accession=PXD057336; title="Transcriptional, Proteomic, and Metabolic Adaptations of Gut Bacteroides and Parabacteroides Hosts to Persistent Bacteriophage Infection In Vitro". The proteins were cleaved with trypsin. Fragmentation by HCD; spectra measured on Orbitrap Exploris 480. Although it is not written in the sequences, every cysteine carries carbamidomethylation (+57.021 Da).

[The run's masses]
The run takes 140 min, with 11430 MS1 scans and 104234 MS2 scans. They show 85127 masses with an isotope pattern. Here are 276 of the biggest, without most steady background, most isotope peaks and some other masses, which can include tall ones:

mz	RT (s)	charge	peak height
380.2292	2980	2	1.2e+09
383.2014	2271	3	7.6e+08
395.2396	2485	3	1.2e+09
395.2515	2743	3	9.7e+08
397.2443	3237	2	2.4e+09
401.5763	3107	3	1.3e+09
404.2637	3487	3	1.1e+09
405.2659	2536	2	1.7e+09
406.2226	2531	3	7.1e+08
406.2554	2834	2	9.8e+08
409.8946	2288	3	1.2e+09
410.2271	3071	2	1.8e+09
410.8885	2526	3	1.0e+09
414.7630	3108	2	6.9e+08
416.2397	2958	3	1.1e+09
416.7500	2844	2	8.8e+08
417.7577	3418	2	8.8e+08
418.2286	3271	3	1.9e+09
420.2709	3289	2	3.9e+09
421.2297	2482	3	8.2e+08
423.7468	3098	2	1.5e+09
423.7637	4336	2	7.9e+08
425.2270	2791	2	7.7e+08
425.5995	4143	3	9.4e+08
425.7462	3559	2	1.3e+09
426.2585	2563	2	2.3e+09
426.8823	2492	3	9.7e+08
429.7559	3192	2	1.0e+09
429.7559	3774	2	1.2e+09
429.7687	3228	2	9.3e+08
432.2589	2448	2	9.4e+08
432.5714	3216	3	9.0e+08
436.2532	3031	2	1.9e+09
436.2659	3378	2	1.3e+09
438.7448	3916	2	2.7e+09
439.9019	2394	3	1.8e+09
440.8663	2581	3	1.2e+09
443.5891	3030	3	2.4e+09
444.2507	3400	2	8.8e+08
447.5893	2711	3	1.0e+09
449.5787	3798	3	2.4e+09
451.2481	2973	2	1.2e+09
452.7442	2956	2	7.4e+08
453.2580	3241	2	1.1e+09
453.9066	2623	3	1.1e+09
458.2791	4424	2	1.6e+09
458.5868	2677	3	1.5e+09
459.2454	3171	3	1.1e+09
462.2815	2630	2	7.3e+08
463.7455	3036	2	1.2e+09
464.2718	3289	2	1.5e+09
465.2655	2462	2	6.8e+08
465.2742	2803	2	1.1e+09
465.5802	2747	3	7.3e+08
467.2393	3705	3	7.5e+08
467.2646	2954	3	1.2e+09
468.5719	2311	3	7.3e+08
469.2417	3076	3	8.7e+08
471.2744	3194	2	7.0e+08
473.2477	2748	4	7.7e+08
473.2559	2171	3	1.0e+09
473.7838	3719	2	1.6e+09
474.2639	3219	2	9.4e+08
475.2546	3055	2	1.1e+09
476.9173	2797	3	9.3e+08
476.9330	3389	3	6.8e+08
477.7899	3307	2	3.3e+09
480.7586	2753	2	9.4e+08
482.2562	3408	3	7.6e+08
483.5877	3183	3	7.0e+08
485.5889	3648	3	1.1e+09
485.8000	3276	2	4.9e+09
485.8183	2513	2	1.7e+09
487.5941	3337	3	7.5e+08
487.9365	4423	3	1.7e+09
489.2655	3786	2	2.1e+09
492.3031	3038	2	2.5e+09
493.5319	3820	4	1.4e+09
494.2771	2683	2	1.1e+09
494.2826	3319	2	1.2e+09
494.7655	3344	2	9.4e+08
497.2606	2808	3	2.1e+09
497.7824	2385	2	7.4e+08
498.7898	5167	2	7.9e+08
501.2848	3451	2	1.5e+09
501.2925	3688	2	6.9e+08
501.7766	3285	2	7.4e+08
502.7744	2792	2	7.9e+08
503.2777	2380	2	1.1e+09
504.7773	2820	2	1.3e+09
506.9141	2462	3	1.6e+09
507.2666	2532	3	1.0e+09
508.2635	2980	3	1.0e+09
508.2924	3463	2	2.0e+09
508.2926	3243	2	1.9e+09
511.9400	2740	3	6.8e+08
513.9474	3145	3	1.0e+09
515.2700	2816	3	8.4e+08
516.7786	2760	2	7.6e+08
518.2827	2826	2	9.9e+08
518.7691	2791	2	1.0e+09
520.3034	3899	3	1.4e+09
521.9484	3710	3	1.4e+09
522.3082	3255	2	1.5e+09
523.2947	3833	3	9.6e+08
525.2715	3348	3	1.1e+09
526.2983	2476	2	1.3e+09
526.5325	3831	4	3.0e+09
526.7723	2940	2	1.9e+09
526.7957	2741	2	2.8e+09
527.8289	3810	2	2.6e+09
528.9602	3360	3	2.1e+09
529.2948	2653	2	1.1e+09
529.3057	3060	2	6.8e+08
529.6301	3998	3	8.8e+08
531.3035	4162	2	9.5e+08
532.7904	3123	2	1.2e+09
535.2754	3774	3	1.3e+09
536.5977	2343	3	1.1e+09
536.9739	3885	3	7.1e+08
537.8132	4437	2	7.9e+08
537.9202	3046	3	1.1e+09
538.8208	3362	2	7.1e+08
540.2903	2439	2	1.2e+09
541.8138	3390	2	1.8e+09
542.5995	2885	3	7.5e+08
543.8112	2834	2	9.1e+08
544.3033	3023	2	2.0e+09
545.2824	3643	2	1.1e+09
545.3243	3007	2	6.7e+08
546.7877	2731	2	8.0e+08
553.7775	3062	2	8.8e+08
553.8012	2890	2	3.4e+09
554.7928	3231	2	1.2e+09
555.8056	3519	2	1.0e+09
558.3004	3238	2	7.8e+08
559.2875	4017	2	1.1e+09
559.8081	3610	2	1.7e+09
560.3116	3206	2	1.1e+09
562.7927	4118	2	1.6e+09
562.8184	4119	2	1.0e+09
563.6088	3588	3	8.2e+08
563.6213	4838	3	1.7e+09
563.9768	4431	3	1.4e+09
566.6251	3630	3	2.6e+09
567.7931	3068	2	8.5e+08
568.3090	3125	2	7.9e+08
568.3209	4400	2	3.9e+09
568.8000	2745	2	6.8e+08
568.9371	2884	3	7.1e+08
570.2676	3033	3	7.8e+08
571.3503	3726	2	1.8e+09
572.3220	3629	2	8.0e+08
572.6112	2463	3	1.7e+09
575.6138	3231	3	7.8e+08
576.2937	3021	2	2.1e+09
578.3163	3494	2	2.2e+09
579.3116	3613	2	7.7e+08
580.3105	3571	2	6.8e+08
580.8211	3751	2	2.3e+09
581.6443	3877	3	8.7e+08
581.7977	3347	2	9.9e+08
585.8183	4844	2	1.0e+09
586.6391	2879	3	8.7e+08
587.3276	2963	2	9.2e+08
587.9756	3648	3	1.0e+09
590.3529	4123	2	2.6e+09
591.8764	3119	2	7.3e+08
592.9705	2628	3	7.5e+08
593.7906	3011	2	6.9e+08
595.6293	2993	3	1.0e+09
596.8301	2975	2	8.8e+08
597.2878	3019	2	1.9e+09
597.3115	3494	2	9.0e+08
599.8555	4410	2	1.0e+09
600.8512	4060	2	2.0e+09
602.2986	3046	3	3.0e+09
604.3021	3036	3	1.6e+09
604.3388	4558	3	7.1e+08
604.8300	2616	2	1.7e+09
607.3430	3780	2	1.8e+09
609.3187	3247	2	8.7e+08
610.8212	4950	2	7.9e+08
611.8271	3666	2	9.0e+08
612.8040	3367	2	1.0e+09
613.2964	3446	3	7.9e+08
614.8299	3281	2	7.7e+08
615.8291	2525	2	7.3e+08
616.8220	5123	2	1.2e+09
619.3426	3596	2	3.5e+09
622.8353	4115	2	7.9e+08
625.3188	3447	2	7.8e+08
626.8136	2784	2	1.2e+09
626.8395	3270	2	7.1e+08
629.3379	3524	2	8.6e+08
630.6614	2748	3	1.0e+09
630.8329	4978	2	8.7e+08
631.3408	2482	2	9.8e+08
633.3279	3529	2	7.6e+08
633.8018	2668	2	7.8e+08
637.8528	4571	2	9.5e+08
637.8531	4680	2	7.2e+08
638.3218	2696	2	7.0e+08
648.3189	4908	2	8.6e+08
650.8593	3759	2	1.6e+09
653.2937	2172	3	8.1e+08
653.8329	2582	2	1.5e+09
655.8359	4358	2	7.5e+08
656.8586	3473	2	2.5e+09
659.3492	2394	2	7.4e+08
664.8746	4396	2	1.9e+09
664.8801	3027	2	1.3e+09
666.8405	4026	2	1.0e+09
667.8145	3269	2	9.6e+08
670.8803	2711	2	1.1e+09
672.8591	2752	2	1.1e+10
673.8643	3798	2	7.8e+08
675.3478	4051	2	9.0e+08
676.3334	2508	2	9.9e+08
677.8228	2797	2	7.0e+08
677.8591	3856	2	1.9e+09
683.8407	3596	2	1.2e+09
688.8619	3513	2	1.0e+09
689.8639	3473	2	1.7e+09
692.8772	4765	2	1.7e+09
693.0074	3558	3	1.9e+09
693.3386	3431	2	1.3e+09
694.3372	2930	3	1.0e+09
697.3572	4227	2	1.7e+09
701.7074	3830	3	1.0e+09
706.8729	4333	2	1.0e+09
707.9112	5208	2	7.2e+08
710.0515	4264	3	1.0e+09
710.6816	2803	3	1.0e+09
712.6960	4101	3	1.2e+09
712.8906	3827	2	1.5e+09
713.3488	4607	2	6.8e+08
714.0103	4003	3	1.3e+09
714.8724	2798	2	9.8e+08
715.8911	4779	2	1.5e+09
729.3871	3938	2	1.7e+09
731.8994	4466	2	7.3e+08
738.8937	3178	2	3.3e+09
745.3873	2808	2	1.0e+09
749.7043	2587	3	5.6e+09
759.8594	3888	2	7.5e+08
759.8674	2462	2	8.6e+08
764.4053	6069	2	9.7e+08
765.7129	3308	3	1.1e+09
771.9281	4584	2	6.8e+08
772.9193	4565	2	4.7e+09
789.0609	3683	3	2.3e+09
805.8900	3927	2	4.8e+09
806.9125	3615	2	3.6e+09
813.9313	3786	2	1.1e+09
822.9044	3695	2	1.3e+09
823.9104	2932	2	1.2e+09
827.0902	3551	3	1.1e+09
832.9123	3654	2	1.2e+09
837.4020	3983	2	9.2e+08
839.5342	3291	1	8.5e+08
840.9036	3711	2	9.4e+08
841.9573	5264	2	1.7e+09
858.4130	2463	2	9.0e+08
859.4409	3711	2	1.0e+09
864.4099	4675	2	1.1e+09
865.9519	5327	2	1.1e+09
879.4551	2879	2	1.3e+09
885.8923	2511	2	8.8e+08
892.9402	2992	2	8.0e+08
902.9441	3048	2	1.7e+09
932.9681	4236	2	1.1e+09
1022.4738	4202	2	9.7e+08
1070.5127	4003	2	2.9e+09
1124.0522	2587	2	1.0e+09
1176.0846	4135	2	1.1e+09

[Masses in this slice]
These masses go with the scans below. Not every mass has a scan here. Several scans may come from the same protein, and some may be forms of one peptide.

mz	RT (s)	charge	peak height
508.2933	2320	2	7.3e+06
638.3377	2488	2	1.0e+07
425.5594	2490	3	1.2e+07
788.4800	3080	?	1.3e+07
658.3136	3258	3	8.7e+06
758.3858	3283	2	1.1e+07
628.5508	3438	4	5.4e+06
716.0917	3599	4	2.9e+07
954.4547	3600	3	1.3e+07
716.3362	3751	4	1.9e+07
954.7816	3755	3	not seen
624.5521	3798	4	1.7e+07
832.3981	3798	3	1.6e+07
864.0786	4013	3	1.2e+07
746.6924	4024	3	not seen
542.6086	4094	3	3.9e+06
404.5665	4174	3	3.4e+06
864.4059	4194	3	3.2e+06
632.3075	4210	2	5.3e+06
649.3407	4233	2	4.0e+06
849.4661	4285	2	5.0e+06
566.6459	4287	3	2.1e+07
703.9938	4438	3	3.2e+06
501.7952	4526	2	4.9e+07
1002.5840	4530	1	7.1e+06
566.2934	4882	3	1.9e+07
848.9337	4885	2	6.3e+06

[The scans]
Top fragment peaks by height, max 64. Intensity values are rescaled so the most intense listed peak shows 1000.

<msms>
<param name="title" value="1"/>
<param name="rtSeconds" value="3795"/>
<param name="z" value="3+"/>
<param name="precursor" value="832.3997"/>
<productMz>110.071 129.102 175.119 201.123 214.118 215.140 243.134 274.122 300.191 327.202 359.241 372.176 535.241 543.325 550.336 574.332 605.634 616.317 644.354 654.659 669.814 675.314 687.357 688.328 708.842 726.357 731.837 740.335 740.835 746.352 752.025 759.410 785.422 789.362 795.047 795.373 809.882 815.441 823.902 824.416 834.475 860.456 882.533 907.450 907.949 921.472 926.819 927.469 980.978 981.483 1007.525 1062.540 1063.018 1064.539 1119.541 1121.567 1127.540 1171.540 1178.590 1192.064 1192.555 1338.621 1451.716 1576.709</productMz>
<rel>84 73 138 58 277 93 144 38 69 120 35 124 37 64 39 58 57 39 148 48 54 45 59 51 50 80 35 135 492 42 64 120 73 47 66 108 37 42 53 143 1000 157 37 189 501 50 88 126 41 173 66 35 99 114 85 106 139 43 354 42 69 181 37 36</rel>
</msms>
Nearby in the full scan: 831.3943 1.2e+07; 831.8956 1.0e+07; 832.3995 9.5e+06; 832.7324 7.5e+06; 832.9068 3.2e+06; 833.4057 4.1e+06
Rank 1: IEEYFPVKDENTDRDPMLQR
Probability: 0.90
Protein: Phosphoribosylformylglycinamidine synthase (purL, A0AAQ0RRG0, Bacteroides intestinalis)
Peak assignments:
ion	m/z
y1	175.12
a2	215.14
b2	243.13
b3	372.18
b4	535.24
y5	644.35
y15++	907.45
y16++	980.98

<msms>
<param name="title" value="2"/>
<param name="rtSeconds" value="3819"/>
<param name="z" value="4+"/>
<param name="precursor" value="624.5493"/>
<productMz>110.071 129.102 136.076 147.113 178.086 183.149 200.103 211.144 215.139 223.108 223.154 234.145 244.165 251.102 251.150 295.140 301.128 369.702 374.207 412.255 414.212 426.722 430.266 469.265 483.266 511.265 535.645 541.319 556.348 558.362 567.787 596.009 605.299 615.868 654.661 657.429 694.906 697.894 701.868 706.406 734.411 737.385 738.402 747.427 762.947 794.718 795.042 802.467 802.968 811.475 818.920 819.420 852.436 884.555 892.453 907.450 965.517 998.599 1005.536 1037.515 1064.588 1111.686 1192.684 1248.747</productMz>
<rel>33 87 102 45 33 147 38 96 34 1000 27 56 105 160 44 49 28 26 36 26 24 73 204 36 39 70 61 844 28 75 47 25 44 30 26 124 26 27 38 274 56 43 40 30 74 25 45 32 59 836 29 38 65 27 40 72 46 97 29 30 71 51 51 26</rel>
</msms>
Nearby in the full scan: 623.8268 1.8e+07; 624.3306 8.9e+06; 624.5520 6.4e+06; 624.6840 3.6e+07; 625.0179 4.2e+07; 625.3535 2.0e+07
Rank 1: IEEYFPVKDENTDRDPMLQR
Probability: 0.45
Runners-up: TGYDMDFLCRQLERDSLTFK - 0.10; something unlisted - 0.45
More than one peptide fits the precursor and some of the fragments.
Protein: Phosphoribosylformylglycinamidine synthase (purL, A0AAQ0RRG0, Bacteroides intestinalis), if the peptide is right
Peak assignments (first sequence):
ion	m/z
Y immonium	136.08
a2	215.14
y15+++	605.30
y19+++	794.72
y15++	907.45

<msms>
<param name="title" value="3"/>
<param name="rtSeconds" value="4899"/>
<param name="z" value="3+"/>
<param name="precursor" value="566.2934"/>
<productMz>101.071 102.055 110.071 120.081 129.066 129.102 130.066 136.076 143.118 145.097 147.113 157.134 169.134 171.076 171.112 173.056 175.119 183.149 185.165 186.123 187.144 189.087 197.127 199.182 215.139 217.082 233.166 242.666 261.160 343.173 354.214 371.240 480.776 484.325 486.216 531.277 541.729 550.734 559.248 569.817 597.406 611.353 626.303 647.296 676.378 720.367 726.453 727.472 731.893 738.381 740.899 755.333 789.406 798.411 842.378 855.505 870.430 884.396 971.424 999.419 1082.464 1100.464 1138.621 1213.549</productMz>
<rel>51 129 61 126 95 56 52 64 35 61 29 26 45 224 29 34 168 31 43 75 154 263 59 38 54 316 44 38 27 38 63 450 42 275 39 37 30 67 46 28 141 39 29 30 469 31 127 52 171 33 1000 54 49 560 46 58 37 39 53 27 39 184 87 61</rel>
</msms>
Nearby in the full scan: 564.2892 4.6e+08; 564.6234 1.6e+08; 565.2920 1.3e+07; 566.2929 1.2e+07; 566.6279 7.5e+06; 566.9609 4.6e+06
Rank 1: TDEGRPWEEILPVR
Probability: 0.99
Protein: Phosphoribosylformylglycinamidine synthase (purL, A0AAQ0RRG0, Bacteroides intestinalis)
Peak assignments:
ion	m/z
E immonium	102.06
int(PV-CO)	169.13
y1	175.12
y3++	186.12
a2	189.09
int(PV)	197.13
b2	217.08
y4++	242.67
int(EGR)	343.17
y3-NH3	354.21
y3	371.24
y4	484.33
b8++	486.22
b9-H2O++	541.73
b9++	550.73
b5	559.25
y9++	569.82
y5	597.41
y11++	676.38
y6	726.45
y12-H2O++	731.89
y12++	740.90
y13-H2O++	789.41
y13++	798.41
b7	842.38
b8	971.42
b9-H2O	1082.46
b9	1100.46
y9	1138.62
b10	1213.55

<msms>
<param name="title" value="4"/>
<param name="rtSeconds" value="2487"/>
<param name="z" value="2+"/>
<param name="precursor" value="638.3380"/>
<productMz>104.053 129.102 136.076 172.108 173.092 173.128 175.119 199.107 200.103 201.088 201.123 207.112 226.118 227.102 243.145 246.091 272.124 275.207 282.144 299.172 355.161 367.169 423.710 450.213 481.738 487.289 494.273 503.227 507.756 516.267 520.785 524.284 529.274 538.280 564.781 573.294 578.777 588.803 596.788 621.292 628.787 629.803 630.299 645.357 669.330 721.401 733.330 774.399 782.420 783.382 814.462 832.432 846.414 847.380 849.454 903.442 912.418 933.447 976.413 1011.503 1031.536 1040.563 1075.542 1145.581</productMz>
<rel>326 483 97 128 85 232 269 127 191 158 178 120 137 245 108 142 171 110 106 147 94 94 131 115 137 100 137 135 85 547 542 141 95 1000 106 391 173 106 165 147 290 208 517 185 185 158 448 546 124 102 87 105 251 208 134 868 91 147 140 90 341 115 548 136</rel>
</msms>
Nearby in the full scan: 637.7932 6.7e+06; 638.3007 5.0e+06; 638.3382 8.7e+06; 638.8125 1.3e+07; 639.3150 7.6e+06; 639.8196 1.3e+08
Rank 1: YAPEEVVPDKK as its M+1 isotope
Probability: 0.65
Runners-up: something unlisted - 0.35
Protein: Oxaloacetate decarboxylase (DW712_14200, A0A414L848, Bacteroides intestinalis), if the peptide is right
Peak assignments:
ion	m/z
y1-H2O	129.10
Y immonium	136.08
a2	207.11
y2	275.21
y4	487.29
y9++	520.79
b10++	564.78
y7	814.46
y9	1040.56

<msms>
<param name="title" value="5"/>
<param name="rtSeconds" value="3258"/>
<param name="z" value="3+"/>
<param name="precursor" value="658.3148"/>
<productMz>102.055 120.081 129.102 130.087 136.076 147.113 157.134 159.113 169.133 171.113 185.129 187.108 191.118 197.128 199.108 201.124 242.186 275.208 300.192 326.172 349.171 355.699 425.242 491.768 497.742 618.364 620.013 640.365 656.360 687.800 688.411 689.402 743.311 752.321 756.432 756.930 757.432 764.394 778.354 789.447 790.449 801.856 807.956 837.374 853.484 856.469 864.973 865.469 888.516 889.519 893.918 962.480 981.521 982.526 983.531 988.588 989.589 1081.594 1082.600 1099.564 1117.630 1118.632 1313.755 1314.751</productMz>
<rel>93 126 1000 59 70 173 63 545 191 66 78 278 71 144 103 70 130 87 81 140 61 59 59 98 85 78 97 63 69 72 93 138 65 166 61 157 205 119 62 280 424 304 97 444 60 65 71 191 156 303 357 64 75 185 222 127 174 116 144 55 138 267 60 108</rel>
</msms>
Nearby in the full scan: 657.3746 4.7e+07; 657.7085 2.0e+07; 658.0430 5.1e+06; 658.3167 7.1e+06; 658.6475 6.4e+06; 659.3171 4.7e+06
Rank 1: SVIAVECDHALTQAESDK
Probability: 0.99
Protein: Phosphoribosylformylglycinamidine synthase (purL, A0AAQ0RRG0, Bacteroides intestinalis)
Peak assignments:
ion	m/z
E immonium	102.06
y1-H2O	129.10
y1-NH3	130.09
y1	147.11
a2	159.11
b2	187.11
b3	300.19
y3	349.17
y12++	687.80
y13-H2O++	743.31
y13++	752.32
y7	778.35
y14++	801.86
y15++	837.37
y16++	893.92
y9	962.48

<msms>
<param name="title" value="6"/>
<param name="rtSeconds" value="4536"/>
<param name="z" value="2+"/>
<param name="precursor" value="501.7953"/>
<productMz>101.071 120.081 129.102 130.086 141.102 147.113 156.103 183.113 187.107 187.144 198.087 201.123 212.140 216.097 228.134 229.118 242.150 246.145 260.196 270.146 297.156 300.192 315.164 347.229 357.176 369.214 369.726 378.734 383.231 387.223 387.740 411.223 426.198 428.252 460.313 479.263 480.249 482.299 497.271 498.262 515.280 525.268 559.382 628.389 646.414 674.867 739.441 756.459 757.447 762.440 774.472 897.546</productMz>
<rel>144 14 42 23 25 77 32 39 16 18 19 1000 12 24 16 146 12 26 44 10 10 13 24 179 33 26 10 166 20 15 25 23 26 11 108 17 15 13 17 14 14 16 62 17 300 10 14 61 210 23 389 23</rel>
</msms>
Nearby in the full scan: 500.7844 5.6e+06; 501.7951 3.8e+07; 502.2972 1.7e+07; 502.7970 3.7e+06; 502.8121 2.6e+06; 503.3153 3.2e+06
Rank 1: DIQSVISLK
Probability: 0.99
Protein: Phosphoribosylformylglycinamidine synthase (purL, A0AAQ0RRG0, Bacteroides intestinalis)
Peak assignments:
ion	m/z
Q immonium	101.07
y1-H2O	129.10
y1-NH3	130.09
y1	147.11
int(SV)	187.11
int(QS-H2O)	198.09
a2	201.12
int(QS)	216.10
b2	229.12
int(IQ)	242.15
y2	260.20
int(QSV-H2O)	297.16
int(SVI)	300.19
int(QSV)	315.16
y3	347.23
b3	357.18
y7-H2O++	378.73
int(SVIS)	387.22
y7++	387.74
b4-H2O	426.20
int(IQSV)	428.25
y4	460.31
b5-H2O	525.27
y5	559.38
y6	646.41
y7-H2O	756.46
y7-NH3	757.45
y7	774.47

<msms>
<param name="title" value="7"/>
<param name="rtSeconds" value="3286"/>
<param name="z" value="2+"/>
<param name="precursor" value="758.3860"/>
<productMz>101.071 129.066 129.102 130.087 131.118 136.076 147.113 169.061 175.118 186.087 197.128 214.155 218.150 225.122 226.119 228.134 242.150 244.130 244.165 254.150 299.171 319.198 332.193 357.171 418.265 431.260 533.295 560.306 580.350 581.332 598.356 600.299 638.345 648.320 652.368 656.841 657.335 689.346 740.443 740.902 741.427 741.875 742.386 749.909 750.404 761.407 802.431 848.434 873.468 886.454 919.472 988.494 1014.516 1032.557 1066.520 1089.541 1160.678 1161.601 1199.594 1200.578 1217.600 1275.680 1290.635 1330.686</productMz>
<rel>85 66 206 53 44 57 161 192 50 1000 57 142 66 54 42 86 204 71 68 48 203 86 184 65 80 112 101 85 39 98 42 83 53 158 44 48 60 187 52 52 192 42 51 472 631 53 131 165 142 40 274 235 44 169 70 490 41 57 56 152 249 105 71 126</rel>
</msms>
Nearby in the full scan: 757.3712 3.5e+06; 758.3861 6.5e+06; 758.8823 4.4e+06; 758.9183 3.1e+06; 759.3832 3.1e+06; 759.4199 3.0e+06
Rank 1: GQIQTDAIEEVGQK
Probability: 0.99
Protein: Cell envelope integrity protein CreD (creD, A0A4Q5H6I9, Bacteroides intestinalis)
Peak assignments:
ion	m/z
Q immonium	101.07
y1-H2O	129.10
y1-NH3	130.09
y1	147.11
b2-NH3	169.06
b2	186.09
int(QI-CO)	214.16
int(QI)	242.15
b3	299.17
y3	332.19
y4	431.26
y5	560.31
y11-H2O++	600.30
y12-H2O++	656.84
y12-NH3++	657.34
y6	689.35
y7	802.43
y8	873.47
y9	988.49
y10	1089.54
y11-H2O	1199.59
y11-NH3	1200.58
y11	1217.60
y12	1330.69

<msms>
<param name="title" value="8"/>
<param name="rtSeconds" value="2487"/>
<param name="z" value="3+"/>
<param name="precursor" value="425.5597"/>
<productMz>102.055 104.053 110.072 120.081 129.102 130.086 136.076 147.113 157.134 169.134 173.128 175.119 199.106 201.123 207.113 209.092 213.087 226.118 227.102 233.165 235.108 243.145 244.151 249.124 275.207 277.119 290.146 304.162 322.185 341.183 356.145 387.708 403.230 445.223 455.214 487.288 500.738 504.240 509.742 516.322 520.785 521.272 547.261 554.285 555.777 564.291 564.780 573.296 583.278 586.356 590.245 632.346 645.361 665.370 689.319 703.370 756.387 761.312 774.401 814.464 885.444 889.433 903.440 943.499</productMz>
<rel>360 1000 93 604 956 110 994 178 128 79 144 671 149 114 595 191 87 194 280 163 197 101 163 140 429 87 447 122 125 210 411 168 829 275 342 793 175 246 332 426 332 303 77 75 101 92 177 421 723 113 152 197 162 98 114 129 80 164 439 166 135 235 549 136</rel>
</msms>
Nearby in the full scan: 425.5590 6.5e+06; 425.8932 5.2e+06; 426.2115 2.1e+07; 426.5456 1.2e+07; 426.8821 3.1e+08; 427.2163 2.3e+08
Rank 1: YAPEEVVPDKK
Probability: 0.99
Protein: Oxaloacetate decarboxylase (DW712_14200, A0A414L848, Bacteroides intestinalis)
Peak assignments:
ion	m/z
E immonium	102.06
y1-H2O	129.10
y1-NH3	130.09
Y immonium	136.08
y1	147.11
a2	207.11
b2	235.11
y4++	244.15
y2	275.21
a3	304.16
int(PDK)	341.18
int(PEE)	356.15
int(PEEV)	455.21
y4	487.29
y9++	520.79
int(PEEVV)	554.29
b10-H2O++	555.78
b10++	564.78
y5	586.36
b5	590.25
b6	689.32
y7	814.46
b8	885.44
y8	943.50
Apparently also in the isolation window: MNKEEELIDR [z=3] - y1 175.12, y2 290.15, y3 403.23, y5 645.36, b6 761.31, y6 774.40, y7 903.44

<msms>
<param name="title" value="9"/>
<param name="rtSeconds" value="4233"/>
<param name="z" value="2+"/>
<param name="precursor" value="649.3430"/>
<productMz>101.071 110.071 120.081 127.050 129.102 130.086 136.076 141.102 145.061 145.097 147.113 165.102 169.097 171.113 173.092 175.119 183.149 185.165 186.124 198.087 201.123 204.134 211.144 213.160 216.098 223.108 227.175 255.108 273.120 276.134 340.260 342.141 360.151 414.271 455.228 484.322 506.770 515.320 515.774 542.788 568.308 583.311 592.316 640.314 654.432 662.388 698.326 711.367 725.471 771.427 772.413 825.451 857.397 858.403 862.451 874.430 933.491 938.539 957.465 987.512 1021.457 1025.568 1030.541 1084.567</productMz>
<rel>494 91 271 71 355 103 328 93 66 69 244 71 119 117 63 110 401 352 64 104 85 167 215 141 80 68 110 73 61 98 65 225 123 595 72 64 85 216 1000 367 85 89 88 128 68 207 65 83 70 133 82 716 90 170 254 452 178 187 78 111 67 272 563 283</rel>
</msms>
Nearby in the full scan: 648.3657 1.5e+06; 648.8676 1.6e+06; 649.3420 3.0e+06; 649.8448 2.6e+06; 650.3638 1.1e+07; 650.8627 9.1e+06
Rank 1: GSQSIYFTPLGK
Probability: 0.99
Protein: Cell envelope integrity protein CreD (creD, A0A4Q5H6I9, Bacteroides intestinalis)
Peak assignments:
ion	m/z
Q immonium	101.07
F immonium	120.08
b2-H2O	127.05
y1-H2O	129.10
y1-NH3	130.09
Y immonium	136.08
b2	145.06
y1	147.11
y2-H2O	186.12
y2	204.13
b3-H2O	255.11
b3	273.12
b4-H2O	342.14
b4	360.15
y4	414.27
b5-H2O	455.23
y5	515.32
y10-H2O++	568.31
y6	662.39
y7	825.45
y8	938.54
y9	1025.57
Apparently also in the isolation window: VLPIYQSTTFK [z=2] - b2 213.16, y5 583.31, y6 711.37, y7 874.43, y8 987.51, y9 1084.57

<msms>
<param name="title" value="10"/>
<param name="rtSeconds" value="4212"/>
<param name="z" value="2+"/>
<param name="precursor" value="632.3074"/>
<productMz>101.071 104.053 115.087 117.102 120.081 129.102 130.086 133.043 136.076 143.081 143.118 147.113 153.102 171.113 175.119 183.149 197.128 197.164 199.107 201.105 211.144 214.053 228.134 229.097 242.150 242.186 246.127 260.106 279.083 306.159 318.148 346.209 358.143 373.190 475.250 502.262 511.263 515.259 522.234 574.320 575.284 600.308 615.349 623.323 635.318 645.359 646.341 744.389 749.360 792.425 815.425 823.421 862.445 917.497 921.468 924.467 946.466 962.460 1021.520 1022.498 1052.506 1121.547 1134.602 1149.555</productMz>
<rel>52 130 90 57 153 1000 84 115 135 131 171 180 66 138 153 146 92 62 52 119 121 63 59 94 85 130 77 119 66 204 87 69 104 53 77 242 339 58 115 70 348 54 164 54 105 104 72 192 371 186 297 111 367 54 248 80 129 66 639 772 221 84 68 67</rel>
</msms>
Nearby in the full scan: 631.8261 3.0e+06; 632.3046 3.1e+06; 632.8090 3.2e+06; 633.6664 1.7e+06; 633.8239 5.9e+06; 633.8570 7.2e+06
Rank 1: AAVCLNLTDMR
Probability: 0.90
Runners-up: GIM[Oxidation]MAELPTER - 0.05
More than one peptide fits the precursor and some of the fragments.
Protein: Cell envelope integrity protein CreD (creD, A0A4Q5H6I9, Bacteroides intestinalis)
Peak assignments (first sequence):
ion	m/z
M immonium	104.05
a2	115.09
C(cam) immonium	133.04
b2	143.08
y1	175.12
b3	242.15
y2	306.16
b5	515.26
y4	522.23
y5	635.32
y6	749.36
y7	862.45
y9	1121.55
Apparently also in the isolation window: LPMEFAVEAQK [z=2] - y1 147.11, b2 211.14, y3 346.21, y4 475.25, y5 574.32, y6 645.36, y7 792.43, y8 921.47, y9 1052.51, y10 1149.56

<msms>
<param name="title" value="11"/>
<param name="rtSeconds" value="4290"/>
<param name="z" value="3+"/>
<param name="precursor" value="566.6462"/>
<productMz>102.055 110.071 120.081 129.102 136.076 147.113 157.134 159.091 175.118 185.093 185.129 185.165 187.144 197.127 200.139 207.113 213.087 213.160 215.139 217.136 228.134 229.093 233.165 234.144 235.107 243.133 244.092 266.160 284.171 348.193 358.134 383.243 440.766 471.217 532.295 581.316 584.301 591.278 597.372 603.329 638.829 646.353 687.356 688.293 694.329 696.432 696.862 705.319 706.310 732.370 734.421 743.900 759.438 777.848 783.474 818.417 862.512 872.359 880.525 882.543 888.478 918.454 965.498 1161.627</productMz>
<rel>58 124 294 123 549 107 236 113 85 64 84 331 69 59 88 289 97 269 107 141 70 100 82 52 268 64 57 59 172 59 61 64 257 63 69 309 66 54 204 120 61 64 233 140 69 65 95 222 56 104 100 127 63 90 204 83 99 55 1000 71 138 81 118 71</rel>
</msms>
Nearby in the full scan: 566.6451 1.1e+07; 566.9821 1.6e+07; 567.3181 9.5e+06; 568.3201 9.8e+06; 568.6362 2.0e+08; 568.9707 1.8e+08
Rank 1: YALENNLPSVTLVHK
Probability: 0.99
Protein: isocitrate dehydrogenase (NADP(+)) (HMPREF2531_05174, A0A139KNW3, Bacteroides intestinalis)
Peak assignments:
ion	m/z
E immonium	102.06
H immonium	110.07
y1-H2O	129.10
Y immonium	136.08
y1	147.11
int(AL-CO)	157.13
int(PS)	185.09
int(AL)	185.13
int(LV-CO)	185.17
int(TL-CO)	187.14
int(TL-H2O)	197.13
int(NL-CO)	200.14
a2	207.11
int(LV)	213.16
int(TL)	215.14
int(NL)	228.13
int(NN)	229.09
b2	235.11
int(LE)	243.13
int(EN)	244.09
y2-H2O	266.16
y2	284.17
b3	348.19
int(ENN)	358.13
y3	383.24
y8++	440.77
int(LENN)	471.22
b5	591.28
y5	597.37
b6-NH3	688.29
y6	696.43
b6	705.32
y7	783.47
y8-H2O	862.51
y8	880.53

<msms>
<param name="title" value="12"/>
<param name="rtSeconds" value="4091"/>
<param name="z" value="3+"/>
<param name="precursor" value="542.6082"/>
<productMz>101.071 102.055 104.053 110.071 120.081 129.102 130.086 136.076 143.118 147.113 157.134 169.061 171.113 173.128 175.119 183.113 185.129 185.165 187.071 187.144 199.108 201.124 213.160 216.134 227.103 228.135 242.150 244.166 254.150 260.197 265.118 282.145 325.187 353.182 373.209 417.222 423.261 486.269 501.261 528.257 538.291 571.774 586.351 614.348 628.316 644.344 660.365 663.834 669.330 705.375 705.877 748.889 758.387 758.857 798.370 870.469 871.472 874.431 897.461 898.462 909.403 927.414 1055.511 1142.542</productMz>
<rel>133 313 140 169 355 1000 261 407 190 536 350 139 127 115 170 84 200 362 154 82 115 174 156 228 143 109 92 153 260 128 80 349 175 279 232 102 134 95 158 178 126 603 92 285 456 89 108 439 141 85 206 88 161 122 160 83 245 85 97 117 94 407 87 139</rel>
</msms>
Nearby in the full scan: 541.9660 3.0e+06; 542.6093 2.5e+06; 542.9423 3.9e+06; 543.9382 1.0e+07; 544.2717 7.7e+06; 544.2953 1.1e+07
Rank 1: EGLALSKEEMDYLK
Probability: 0.99
Protein: Phosphoribosylformylglycinamidine synthase (purL, A0AAQ0RRG0, Bacteroides intestinalis)
Peak assignments:
ion	m/z
a1	102.06
M immonium	104.05
y1-H2O	129.10
y1-NH3	130.09
Y immonium	136.08
int(GL-CO)	143.12
y1	147.11
int(LA-CO)	157.13
b2-H2O	169.06
int(GL)	171.11
int(LS-CO)	173.13
int(LS-H2O)	183.11
int(LA)	185.13
b2	187.07
int(LS)	201.12
int(SK)	216.13
int(GLA)	242.15
y2	260.20
b3-H2O	282.15
b4-H2O	353.18
y3	423.26
y8++	528.26
y4	538.29
y9++	571.77
y10++	628.32
y11++	663.83
y5	669.33
y13++	748.89
y6	798.37
y7-H2O	909.40
y7	927.41
y8	1055.51
y9	1142.54

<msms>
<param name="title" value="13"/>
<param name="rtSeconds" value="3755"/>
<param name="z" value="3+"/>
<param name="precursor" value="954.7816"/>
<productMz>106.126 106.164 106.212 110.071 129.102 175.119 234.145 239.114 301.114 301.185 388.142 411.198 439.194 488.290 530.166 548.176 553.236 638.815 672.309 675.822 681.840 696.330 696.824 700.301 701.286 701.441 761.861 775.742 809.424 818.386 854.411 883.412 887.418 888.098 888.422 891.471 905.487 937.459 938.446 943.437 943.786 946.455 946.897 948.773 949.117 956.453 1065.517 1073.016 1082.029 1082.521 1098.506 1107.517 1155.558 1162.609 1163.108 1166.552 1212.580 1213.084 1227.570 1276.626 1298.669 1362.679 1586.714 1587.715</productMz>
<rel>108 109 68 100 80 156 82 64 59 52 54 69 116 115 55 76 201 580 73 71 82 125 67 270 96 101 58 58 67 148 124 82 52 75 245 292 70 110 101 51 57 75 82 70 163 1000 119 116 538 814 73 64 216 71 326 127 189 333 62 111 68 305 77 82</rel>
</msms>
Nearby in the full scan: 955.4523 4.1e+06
Rank 1: AETHNFPTTVEPFN[Deamidated]GASTGTGGEIRDR
Probability: 0.90
Protein: Phosphoribosylformylglycinamidine synthase (purL, A0AAQ0RRG0, Bacteroides intestinalis)
Peak assignments:
ion	m/z
H immonium	110.07
y1	175.12
a4	411.20
b4	439.19
b5	553.24
y13++	638.82
a6	672.31
y14++	696.33
b6	700.30
y16++	818.39
y24+++	854.41
prec-H2O+++	948.77
prec-NH3+++	949.12
y21-H2O++	1073.02
y21++	1082.03
y22++	1155.56
y23++	1212.58
y23++ iso1	1213.08
b11	1227.57
y13	1276.63
b14	1586.71
b14 iso1	1587.72

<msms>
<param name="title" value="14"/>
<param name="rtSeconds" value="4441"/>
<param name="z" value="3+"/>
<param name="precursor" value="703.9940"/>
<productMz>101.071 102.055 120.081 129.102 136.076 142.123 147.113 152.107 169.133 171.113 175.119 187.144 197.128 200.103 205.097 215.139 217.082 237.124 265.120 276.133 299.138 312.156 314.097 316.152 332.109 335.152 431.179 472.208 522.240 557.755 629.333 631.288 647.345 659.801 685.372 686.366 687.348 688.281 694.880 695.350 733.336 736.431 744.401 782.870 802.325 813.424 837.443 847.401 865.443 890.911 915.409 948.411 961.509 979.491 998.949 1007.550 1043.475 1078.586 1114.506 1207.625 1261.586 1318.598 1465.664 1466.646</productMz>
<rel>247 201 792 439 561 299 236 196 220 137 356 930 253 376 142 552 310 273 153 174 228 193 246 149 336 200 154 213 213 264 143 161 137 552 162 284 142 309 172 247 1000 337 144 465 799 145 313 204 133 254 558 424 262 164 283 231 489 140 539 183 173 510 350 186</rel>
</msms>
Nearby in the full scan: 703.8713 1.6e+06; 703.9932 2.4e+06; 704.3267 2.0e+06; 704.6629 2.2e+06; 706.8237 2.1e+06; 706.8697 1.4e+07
Rank 1: LTDSEVFGFAQINSEHCR
Probability: 0.99
Protein: Phosphoribosylformylglycinamidine synthase (purL, A0AAQ0RRG0, Bacteroides intestinalis)
Peak assignments:
ion	m/z
Q immonium	101.07
E immonium	102.06
F immonium	120.08
y1	175.12
a2	187.14
b2-H2O	197.13
int(AQ)	200.10
int(FG)	205.10
b2	215.14
int(TD)	217.08
int(GFA)	276.13
b3-H2O	312.16
int(DSE-H2O)	314.10
int(SEV)	316.15
int(DSE)	332.11
y2	335.15
int(DSEV)	431.18
y3	472.21
y8++	522.24
y9++	557.76
y10++	631.29
y11++	659.80
y5	688.28
y12++	733.34
y13++	782.87
y6	802.33
y14++	847.40
y15++	890.91
y7	915.41
y16++	948.41
y17++	998.95
y8	1043.48
y9	1114.51
y10	1261.59
y11	1318.60
y12	1465.66

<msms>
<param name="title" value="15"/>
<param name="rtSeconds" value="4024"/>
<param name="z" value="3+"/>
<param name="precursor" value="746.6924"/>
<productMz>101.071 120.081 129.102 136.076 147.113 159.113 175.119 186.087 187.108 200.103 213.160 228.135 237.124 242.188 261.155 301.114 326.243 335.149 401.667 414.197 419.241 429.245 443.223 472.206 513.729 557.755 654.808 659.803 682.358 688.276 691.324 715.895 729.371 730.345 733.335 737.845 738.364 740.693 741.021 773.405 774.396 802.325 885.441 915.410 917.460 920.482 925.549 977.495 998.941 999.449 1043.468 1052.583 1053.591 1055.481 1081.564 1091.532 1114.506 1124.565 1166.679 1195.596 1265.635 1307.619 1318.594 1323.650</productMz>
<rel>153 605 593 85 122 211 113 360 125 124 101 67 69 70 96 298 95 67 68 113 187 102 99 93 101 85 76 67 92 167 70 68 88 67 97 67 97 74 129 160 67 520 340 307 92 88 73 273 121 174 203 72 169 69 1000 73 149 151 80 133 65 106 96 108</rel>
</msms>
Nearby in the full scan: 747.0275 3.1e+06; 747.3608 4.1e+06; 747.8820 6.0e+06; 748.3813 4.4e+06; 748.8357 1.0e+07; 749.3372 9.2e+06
Compared with scan 14, this peptide measures about 128.10 Da heavier. Shared peaks include scan 14's y7, y8, y9, y9++, y11, y11++, y12++ and y17++.
Rank 1: KLTDSEVFGFAQINSEHCR
Probability: 0.99
Protein: Phosphoribosylformylglycinamidine synthase (purL, A0AAQ0RRG0, Bacteroides intestinalis)
Peak assignments:
ion	m/z
Q immonium	101.07
F immonium	120.08
y1	175.12
int(AQ)	200.10
int(IN)	228.14
b2	242.19
y2	335.15
y6++	401.67
int(QINS)	443.22
y3	472.21
y8-NH3++	513.73
y9++	557.76
y11++	659.80
y5	688.28
y12++	733.34
prec-H2O+++	740.69
prec-NH3+++	741.02
b7	773.41
y6	802.33
y7	915.41
b8	920.48
b9	977.50
y17++	998.94
y17++ iso1	999.45
y8	1043.47
y18++	1055.48
y9	1114.51
b10	1124.57
b11	1195.60
y11	1318.59
b12	1323.65

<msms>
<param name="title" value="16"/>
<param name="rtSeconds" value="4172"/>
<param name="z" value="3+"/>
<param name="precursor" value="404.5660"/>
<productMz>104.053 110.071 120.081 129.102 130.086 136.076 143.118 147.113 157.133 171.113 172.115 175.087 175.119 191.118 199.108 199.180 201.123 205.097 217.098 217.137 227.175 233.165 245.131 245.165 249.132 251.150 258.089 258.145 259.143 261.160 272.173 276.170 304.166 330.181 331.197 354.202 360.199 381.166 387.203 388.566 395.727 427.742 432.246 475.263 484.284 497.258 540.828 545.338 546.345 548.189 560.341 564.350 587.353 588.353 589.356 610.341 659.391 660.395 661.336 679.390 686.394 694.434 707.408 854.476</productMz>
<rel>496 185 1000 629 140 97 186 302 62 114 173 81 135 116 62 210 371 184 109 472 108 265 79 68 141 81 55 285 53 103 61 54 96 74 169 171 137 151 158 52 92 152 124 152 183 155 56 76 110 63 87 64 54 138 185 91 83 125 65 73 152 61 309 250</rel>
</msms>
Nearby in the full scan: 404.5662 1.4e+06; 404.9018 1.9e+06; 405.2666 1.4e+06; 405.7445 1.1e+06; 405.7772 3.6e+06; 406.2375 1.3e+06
Rank 1: MILFFKTPSK
Probability: 0.99
Protein: Phosphoribosylformylglycinamidine synthase (purL, A0AAQ0RRG0, Bacteroides intestinalis)
Peak assignments:
ion	m/z
M immonium	104.05
F immonium	120.08
y1-H2O	129.10
y1-NH3	130.09
y1	147.11
a2	217.14
b2	245.13
y3	331.20
y7++	427.74
y4	432.25
y8++	484.28
y9++	540.83
y5	560.34
y6	707.41
y7	854.48

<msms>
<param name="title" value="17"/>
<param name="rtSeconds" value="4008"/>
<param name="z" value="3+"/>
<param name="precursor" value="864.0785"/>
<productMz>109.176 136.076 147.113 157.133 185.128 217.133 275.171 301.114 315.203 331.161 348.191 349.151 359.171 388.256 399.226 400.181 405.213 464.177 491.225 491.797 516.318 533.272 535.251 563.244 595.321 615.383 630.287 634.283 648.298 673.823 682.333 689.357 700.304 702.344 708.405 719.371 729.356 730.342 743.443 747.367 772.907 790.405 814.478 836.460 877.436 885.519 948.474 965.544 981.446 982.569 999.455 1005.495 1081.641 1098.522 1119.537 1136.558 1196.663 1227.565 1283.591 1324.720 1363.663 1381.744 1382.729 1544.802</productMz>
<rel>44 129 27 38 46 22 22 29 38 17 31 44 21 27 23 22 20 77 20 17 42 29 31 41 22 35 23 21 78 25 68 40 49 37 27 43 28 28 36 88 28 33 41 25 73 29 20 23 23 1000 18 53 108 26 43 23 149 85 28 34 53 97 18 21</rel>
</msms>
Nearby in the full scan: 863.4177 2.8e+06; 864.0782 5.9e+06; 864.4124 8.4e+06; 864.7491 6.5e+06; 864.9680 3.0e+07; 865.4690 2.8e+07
Compared with scan 13, this peptide measures about 272.11 Da lighter. Shared peaks include that scan's b6 and b11. Moved by the same mass, divided by the ion's charge: scan 13's y16++ to 682.33 (y14++ here).
Rank 1: AETHNFPTTVEPFNGASTGTGGEIR
Probability: 0.90
Protein: Phosphoribosylformylglycinamidine synthase (purL, A0AAQ0RRG0, Bacteroides intestinalis)
Peak assignments:
ion	m/z
b9-H2O++	491.23
y14-NH3++	673.82
y14++	682.33
y7	689.36
b6	700.30
y8	790.41
y9	877.44
y10	948.47
b9-H2O	981.45
b9	999.46
y11	1005.50
b10	1098.52
y12	1119.54
b11	1227.57
y14	1363.66
Apparently also in the isolation window: ALYGQDVPAAQVQLQK [z=2] - y1 147.11, b2 185.13, y2 275.17, b3 348.19, y3 388.26, b4 405.21, b5 533.27, y5 615.38, b6 648.30, y6 743.44, b7 747.37, y7 814.48, y8 885.52, y9 982.57, y10 1081.64, y11 1196.66, y12 1324.72, y13 1381.74, y14 1544.80

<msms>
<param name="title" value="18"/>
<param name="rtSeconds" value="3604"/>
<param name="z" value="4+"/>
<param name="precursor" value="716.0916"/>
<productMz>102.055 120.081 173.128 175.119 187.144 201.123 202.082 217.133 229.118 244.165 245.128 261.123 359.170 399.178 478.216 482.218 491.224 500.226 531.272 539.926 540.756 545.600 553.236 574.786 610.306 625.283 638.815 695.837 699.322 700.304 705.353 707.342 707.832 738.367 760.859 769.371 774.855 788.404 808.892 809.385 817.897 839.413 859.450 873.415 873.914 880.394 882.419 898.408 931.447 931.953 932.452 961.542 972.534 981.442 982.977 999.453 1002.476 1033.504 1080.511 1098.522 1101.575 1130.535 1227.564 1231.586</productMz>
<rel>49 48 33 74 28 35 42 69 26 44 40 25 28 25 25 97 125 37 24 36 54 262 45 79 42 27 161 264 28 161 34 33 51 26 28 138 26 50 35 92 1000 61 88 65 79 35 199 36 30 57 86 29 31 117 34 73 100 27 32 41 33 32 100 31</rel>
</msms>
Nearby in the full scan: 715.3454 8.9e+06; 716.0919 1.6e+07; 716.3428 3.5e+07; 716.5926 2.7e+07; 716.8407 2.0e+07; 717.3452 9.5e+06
Against scan 13, this peptide measures about 0.99 Da lighter. Shared peaks include scan 13's b5, b6, b11, y1 and y13++. Moved by the same mass, divided by the ion's charge: that scan's y14++ to 695.84, y16++ to 817.90.
Rank 1: AETHNFPTTVEPFNGASTGTGGEIRDR
Probability: 0.99
Protein: Phosphoribosylformylglycinamidine synthase (purL, A0AAQ0RRG0, Bacteroides intestinalis)
Peak assignments:
ion	m/z
E immonium	102.06
F immonium	120.08
int(TV-CO)	173.13
y1	175.12
int(TV)	201.12
int(FP-CO)	217.13
int(VE)	229.12
int(FP)	245.13
int(NFP)	359.17
b7++	399.18
b9-H2O++	491.22
b9++	500.23
y10++	531.27
b10-H2O++	540.76
y16+++	545.60
b5	553.24
y11++	574.79
y12++	610.31
y13++	638.82
y14++	695.84
b6	700.30
y15-NH3++	760.86
y15++	769.37
y16-H2O++	808.89
y16-NH3++	809.39
y16++	817.90
y17-H2O++	873.42
y17-H2O++ iso1	873.91
b8-H2O	880.39
y17++	882.42
b8	898.41
y18++	931.95
y18++ iso1	932.45
b9-H2O	981.44
b9	999.45
b10-H2O	1080.51
b10	1098.52
b11	1227.56
Apparently also in the isolation window: SNTQYTLFDESK [z=2] - b2 202.08, y4 478.22, y5 625.28, y6 738.37, y7 839.41, y8 1002.48, y9 1130.54, y10 1231.59

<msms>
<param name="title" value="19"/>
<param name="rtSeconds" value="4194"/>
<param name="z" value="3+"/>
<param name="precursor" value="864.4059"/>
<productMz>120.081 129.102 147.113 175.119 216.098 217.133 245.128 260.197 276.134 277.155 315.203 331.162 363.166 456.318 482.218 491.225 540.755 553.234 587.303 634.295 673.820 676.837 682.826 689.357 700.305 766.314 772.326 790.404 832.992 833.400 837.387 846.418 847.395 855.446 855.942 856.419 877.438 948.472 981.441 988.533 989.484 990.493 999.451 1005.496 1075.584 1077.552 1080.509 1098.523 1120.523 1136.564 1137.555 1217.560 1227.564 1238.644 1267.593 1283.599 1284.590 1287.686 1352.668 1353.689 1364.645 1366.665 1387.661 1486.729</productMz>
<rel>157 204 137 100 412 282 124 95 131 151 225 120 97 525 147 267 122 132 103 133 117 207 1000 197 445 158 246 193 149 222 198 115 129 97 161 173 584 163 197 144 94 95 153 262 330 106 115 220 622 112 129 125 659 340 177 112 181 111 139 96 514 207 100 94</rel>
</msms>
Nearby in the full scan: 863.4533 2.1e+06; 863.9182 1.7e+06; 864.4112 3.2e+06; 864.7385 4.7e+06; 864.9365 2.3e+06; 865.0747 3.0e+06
Relative to scan 17, the neutral mass is about 0.98 Da heavier. Shared peaks include scan 17's b9, b10, b11, y7, y8, y9, y10 and y11. Shifted by that mass, divided by the ion's charge: that scan's y12 to 1120.52, y14 to 1364.65, y14++ to 682.83.
Rank 1: AETHNFPTTVEPFN[Deamidated]GASTGTGGEIR
Probability: 0.99
Protein: Phosphoribosylformylglycinamidine synthase (purL, A0AAQ0RRG0, Bacteroides intestinalis)
Peak assignments:
ion	m/z
F immonium	120.08
y1	175.12
int(GAS)	216.10
int(FP-CO)	217.13
int(FP)	245.13
b9-H2O++	491.23
b10-H2O++	540.76
b5	553.23
y13++	634.30
y14-H2O++	673.82
y14++	682.83
y7	689.36
b6	700.31
y8	790.40
y9	877.44
y10	948.47
b9-H2O	981.44
b9	999.45
y11	1005.50
b10-H2O	1080.51
b10	1098.52
y12	1120.52
b11	1227.56
y13	1267.59
y14	1364.65

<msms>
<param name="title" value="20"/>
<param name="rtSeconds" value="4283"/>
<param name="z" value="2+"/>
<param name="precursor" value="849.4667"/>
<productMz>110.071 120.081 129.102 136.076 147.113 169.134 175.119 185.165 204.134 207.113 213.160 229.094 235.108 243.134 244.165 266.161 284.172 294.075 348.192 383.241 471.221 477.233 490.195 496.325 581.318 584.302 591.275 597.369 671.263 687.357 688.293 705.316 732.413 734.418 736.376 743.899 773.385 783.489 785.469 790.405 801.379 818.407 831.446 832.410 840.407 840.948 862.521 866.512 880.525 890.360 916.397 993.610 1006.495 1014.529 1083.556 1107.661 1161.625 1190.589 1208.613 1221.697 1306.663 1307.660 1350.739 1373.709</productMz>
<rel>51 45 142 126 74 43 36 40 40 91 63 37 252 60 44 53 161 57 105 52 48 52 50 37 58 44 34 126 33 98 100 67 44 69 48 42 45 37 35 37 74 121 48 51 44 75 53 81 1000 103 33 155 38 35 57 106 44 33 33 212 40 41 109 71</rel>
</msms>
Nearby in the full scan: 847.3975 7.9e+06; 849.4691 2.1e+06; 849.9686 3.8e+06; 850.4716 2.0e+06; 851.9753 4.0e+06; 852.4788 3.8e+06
The same neutral mass as scan 11, at another charge and at about the same time. Shared peaks include scan 11's b3, b5, b6, y1, y2, y3, y5 and y8.
Rank 1: YALENNLPSVTLVHK
Probability: 0.99
Protein: isocitrate dehydrogenase (NADP(+)) (HMPREF2531_05174, A0A139KNW3, Bacteroides intestinalis)
Peak assignments:
ion	m/z
H immonium	110.07
y1-H2O	129.10
Y immonium	136.08
y1	147.11
int(LV-CO)	185.17
a2	207.11
int(LV)	213.16
int(NN)	229.09
b2	235.11
int(LE)	243.13
y2-H2O	266.16
y2	284.17
b3	348.19
y3	383.24
int(LENN)	471.22
b4	477.23
y4	496.33
b5	591.28
y5	597.37
b6-NH3	688.29
b6	705.32
y13++	732.41
a7	790.41
b7-NH3	801.38
b7	818.41
prec-NH3++	840.95
y8-H2O	862.52
y8	880.53
y9	993.61
b10-H2O	1083.56
y10	1107.66
y11	1221.70
y12	1350.74

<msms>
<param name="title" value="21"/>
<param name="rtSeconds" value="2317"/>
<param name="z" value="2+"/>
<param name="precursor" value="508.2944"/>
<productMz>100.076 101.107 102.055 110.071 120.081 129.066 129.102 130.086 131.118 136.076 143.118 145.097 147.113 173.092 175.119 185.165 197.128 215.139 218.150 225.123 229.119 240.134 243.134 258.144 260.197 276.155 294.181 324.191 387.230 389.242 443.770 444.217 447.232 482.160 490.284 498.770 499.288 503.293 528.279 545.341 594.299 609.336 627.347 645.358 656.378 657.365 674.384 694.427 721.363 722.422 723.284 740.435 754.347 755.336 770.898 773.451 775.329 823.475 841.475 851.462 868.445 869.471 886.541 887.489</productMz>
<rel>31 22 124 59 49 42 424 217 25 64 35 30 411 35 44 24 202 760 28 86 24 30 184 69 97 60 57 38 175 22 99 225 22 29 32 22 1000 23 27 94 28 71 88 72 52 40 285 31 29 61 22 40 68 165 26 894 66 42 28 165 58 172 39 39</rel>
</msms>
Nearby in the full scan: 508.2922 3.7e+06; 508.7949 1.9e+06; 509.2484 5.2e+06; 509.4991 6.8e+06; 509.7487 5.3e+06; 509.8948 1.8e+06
Rank 1: EIVERIEK
Probability: 0.99
Protein: isocitrate dehydrogenase (NADP(+)) (HMPREF2531_05174, A0A139KNW3, Bacteroides intestinalis)
Peak assignments:
ion	m/z
K immonium	101.11
a1	102.06
y1-H2O	129.10
y1-NH3	130.09
y1	147.11
a2	215.14
b2-H2O	225.12
int(VE)	229.12
b2	243.13
y2-H2O	258.14
y2	276.16
b3-H2O	324.19
y6++	387.23
y3	389.24
y7++	443.77
prec-H2O++	499.29
int(ERIE)	528.28
y4	545.34
b5-H2O	609.34
b5	627.35
y5-H2O	656.38
y5	674.38
b6-H2O	722.42
b6	740.44
y6	773.45
a7	841.48
b7-H2O	851.46
b7	869.47
y7	886.54

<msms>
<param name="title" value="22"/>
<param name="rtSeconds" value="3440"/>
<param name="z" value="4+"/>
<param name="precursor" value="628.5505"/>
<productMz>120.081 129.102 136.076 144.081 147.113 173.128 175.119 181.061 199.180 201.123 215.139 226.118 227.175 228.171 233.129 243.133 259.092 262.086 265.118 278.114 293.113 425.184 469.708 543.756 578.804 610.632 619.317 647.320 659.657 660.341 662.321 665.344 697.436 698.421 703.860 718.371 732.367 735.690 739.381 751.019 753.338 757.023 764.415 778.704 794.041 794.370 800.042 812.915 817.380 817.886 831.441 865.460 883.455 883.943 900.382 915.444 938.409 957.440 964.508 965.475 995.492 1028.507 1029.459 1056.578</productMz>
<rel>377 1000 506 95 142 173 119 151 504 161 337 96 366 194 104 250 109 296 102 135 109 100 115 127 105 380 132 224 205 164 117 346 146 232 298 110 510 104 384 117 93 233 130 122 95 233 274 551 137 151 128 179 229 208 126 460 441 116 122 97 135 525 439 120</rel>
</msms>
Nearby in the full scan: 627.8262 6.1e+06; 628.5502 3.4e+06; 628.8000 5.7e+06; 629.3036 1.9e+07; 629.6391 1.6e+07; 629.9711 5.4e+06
Against scan 1, this peptide measures about 16.00 Da heavier. The peaks in common include scan 1's b2 and y1. Moved by the same mass, divided by the ion's charge: scan 1's y5 to 660.34, y15++ to 915.44.
Rank 1: IEEYFPVKDENTDRDPM[Oxidation]LQR
Probability: 0.90
Protein: Phosphoribosylformylglycinamidine synthase (purL, A0AAQ0RRG0, Bacteroides intestinalis)
Peak assignments:
ion	m/z
F immonium	120.08
Y immonium	136.08
y1	175.12
a2	215.14
b2	243.13
y15+++	610.63
y16+++	659.66
y5	660.34
y12++	753.34
y18+++	757.02
y19+++	800.04
y13++	817.38
y13++ iso1	817.89
y15++	915.44
y8-H2O	1028.51
Apparently also in the isolation window: GGYFVPYNNPK [z=2] - y1 147.11, b3 278.11, b4 425.18, y6 732.37, y7 831.44

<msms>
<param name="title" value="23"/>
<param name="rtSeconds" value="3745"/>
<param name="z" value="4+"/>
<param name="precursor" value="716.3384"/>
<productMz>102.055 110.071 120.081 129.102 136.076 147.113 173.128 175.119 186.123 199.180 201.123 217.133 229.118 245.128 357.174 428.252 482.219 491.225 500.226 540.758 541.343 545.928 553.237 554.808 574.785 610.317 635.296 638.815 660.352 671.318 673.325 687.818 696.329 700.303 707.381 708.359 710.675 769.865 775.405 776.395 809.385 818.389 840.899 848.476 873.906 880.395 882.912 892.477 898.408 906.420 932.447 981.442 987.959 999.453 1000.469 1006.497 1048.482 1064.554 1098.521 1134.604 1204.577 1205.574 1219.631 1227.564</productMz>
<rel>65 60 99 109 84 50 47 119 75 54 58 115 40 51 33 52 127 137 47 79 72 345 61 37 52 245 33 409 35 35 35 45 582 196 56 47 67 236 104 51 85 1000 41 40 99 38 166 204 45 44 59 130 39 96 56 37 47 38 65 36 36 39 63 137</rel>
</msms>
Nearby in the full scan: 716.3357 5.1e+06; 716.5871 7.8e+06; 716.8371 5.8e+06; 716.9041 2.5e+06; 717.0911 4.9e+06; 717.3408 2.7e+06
The same neutral mass as scan 13, at another charge and at about the same time. Recurring here: that scan's b5, b6, b11, y1, y13++, y14++ and y16++.
Rank 1: AETHNFPTTVEPFN[Deamidated]GASTGTGGEIRDR
Probability: 0.90
Protein: Phosphoribosylformylglycinamidine synthase (purL, A0AAQ0RRG0, Bacteroides intestinalis)
Peak assignments:
ion	m/z
E immonium	102.06
H immonium	110.07
F immonium	120.08
int(TV-CO)	173.13
y1	175.12
int(TV)	201.12
int(FP-CO)	217.13
int(VE)	229.12
int(FP)	245.13
int(GGEI)	357.17
b9-H2O++	491.23
b9++	500.23
b10-H2O++	540.76
y16+++	545.93
b5	553.24
y11++	574.79
y13++	638.82
y14-NH3++	687.82
y14++	696.33
b6	700.30
y15++	769.87
y16-H2O++	809.39
y16++	818.39
y17-H2O++	873.91
b8-H2O	880.40
y17++	882.91
b8	898.41
y18++	932.45
b9-H2O	981.44
b9	999.45
b10	1098.52
b11	1227.56

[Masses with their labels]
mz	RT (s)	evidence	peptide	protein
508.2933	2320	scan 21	EIVERIEK	isocitrate dehydrogenase (NADP(+)) (A0A139KNW3)
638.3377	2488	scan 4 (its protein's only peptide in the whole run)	YAPEEVVPDKK as its M+1 isotope (uncertain)	Oxaloacetate decarboxylase (A0A414L848), if the peptide is right (rests on one peptide)
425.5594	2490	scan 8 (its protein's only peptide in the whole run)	YAPEEVVPDKK	Oxaloacetate decarboxylase (A0A414L848) (rests on one peptide)
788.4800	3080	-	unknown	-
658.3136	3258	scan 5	SVIAVECDHALTQAESDK	purL
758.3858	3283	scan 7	GQIQTDAIEEVGQK	creD
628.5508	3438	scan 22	IEEYFPVKDENTDRDPM[Oxidation]LQR	purL
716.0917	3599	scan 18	AETHNFPTTVEPFNGASTGTGGEIRDR	purL
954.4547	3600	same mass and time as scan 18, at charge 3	AETHNFPTTVEPFNGASTGTGGEIRDR	purL
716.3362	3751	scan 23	AETHNFPTTVEPFN[Deamidated]GASTGTGGEIRDR	purL
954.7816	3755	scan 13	AETHNFPTTVEPFN[Deamidated]GASTGTGGEIRDR	purL
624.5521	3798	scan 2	IEEYFPVKDENTDRDPMLQR (only a guess)	purL, if the peptide is right
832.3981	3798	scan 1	IEEYFPVKDENTDRDPMLQR	purL
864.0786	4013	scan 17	AETHNFPTTVEPFNGASTGTGGEIR	purL
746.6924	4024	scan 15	KLTDSEVFGFAQINSEHCR	purL
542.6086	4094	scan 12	EGLALSKEEMDYLK	purL
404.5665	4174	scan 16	MILFFKTPSK	purL
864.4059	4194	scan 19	AETHNFPTTVEPFN[Deamidated]GASTGTGGEIR	purL
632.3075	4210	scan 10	AAVCLNLTDMR	creD
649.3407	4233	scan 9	GSQSIYFTPLGK	creD
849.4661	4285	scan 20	YALENNLPSVTLVHK	isocitrate dehydrogenase (NADP(+)) (A0A139KNW3)
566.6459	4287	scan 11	YALENNLPSVTLVHK	isocitrate dehydrogenase (NADP(+)) (A0A139KNW3)
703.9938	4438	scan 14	LTDSEVFGFAQINSEHCR	purL
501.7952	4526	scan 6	DIQSVISLK	purL
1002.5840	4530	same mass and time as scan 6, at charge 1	DIQSVISLK	purL
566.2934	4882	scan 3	TDEGRPWEEILPVR	purL
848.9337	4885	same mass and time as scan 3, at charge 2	TDEGRPWEEILPVR	purL

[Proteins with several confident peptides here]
- Scans 1, 3, 5, 6, 12, 13, 14, 15, 16, 17, 18, 19, 22 and 23: 10 peptides of Phosphoribosylformylglycinamidine synthase (purL, A0AAQ0RRG0, Bacteroides intestinalis). These scans cover residues 1-28, 78-97, 129-142, 151-169, 237-272 and 295-308 of its 1234 residues. Scan 2 may belong here too.
- Scans 7, 9 and 10: 3 peptides of Cell envelope integrity protein CreD (creD, A0A4Q5H6I9, Bacteroides intestinalis). These scans cover residues 65-78, 169-179 and 235-246 of its 461 residues.
- Scans 11, 20 and 21: 2 peptides of isocitrate dehydrogenase (NADP(+)) (HMPREF2531_05174, A0A139KNW3, Bacteroides intestinalis). These scans cover residues 196-210 and 380-387 of its 387 residues.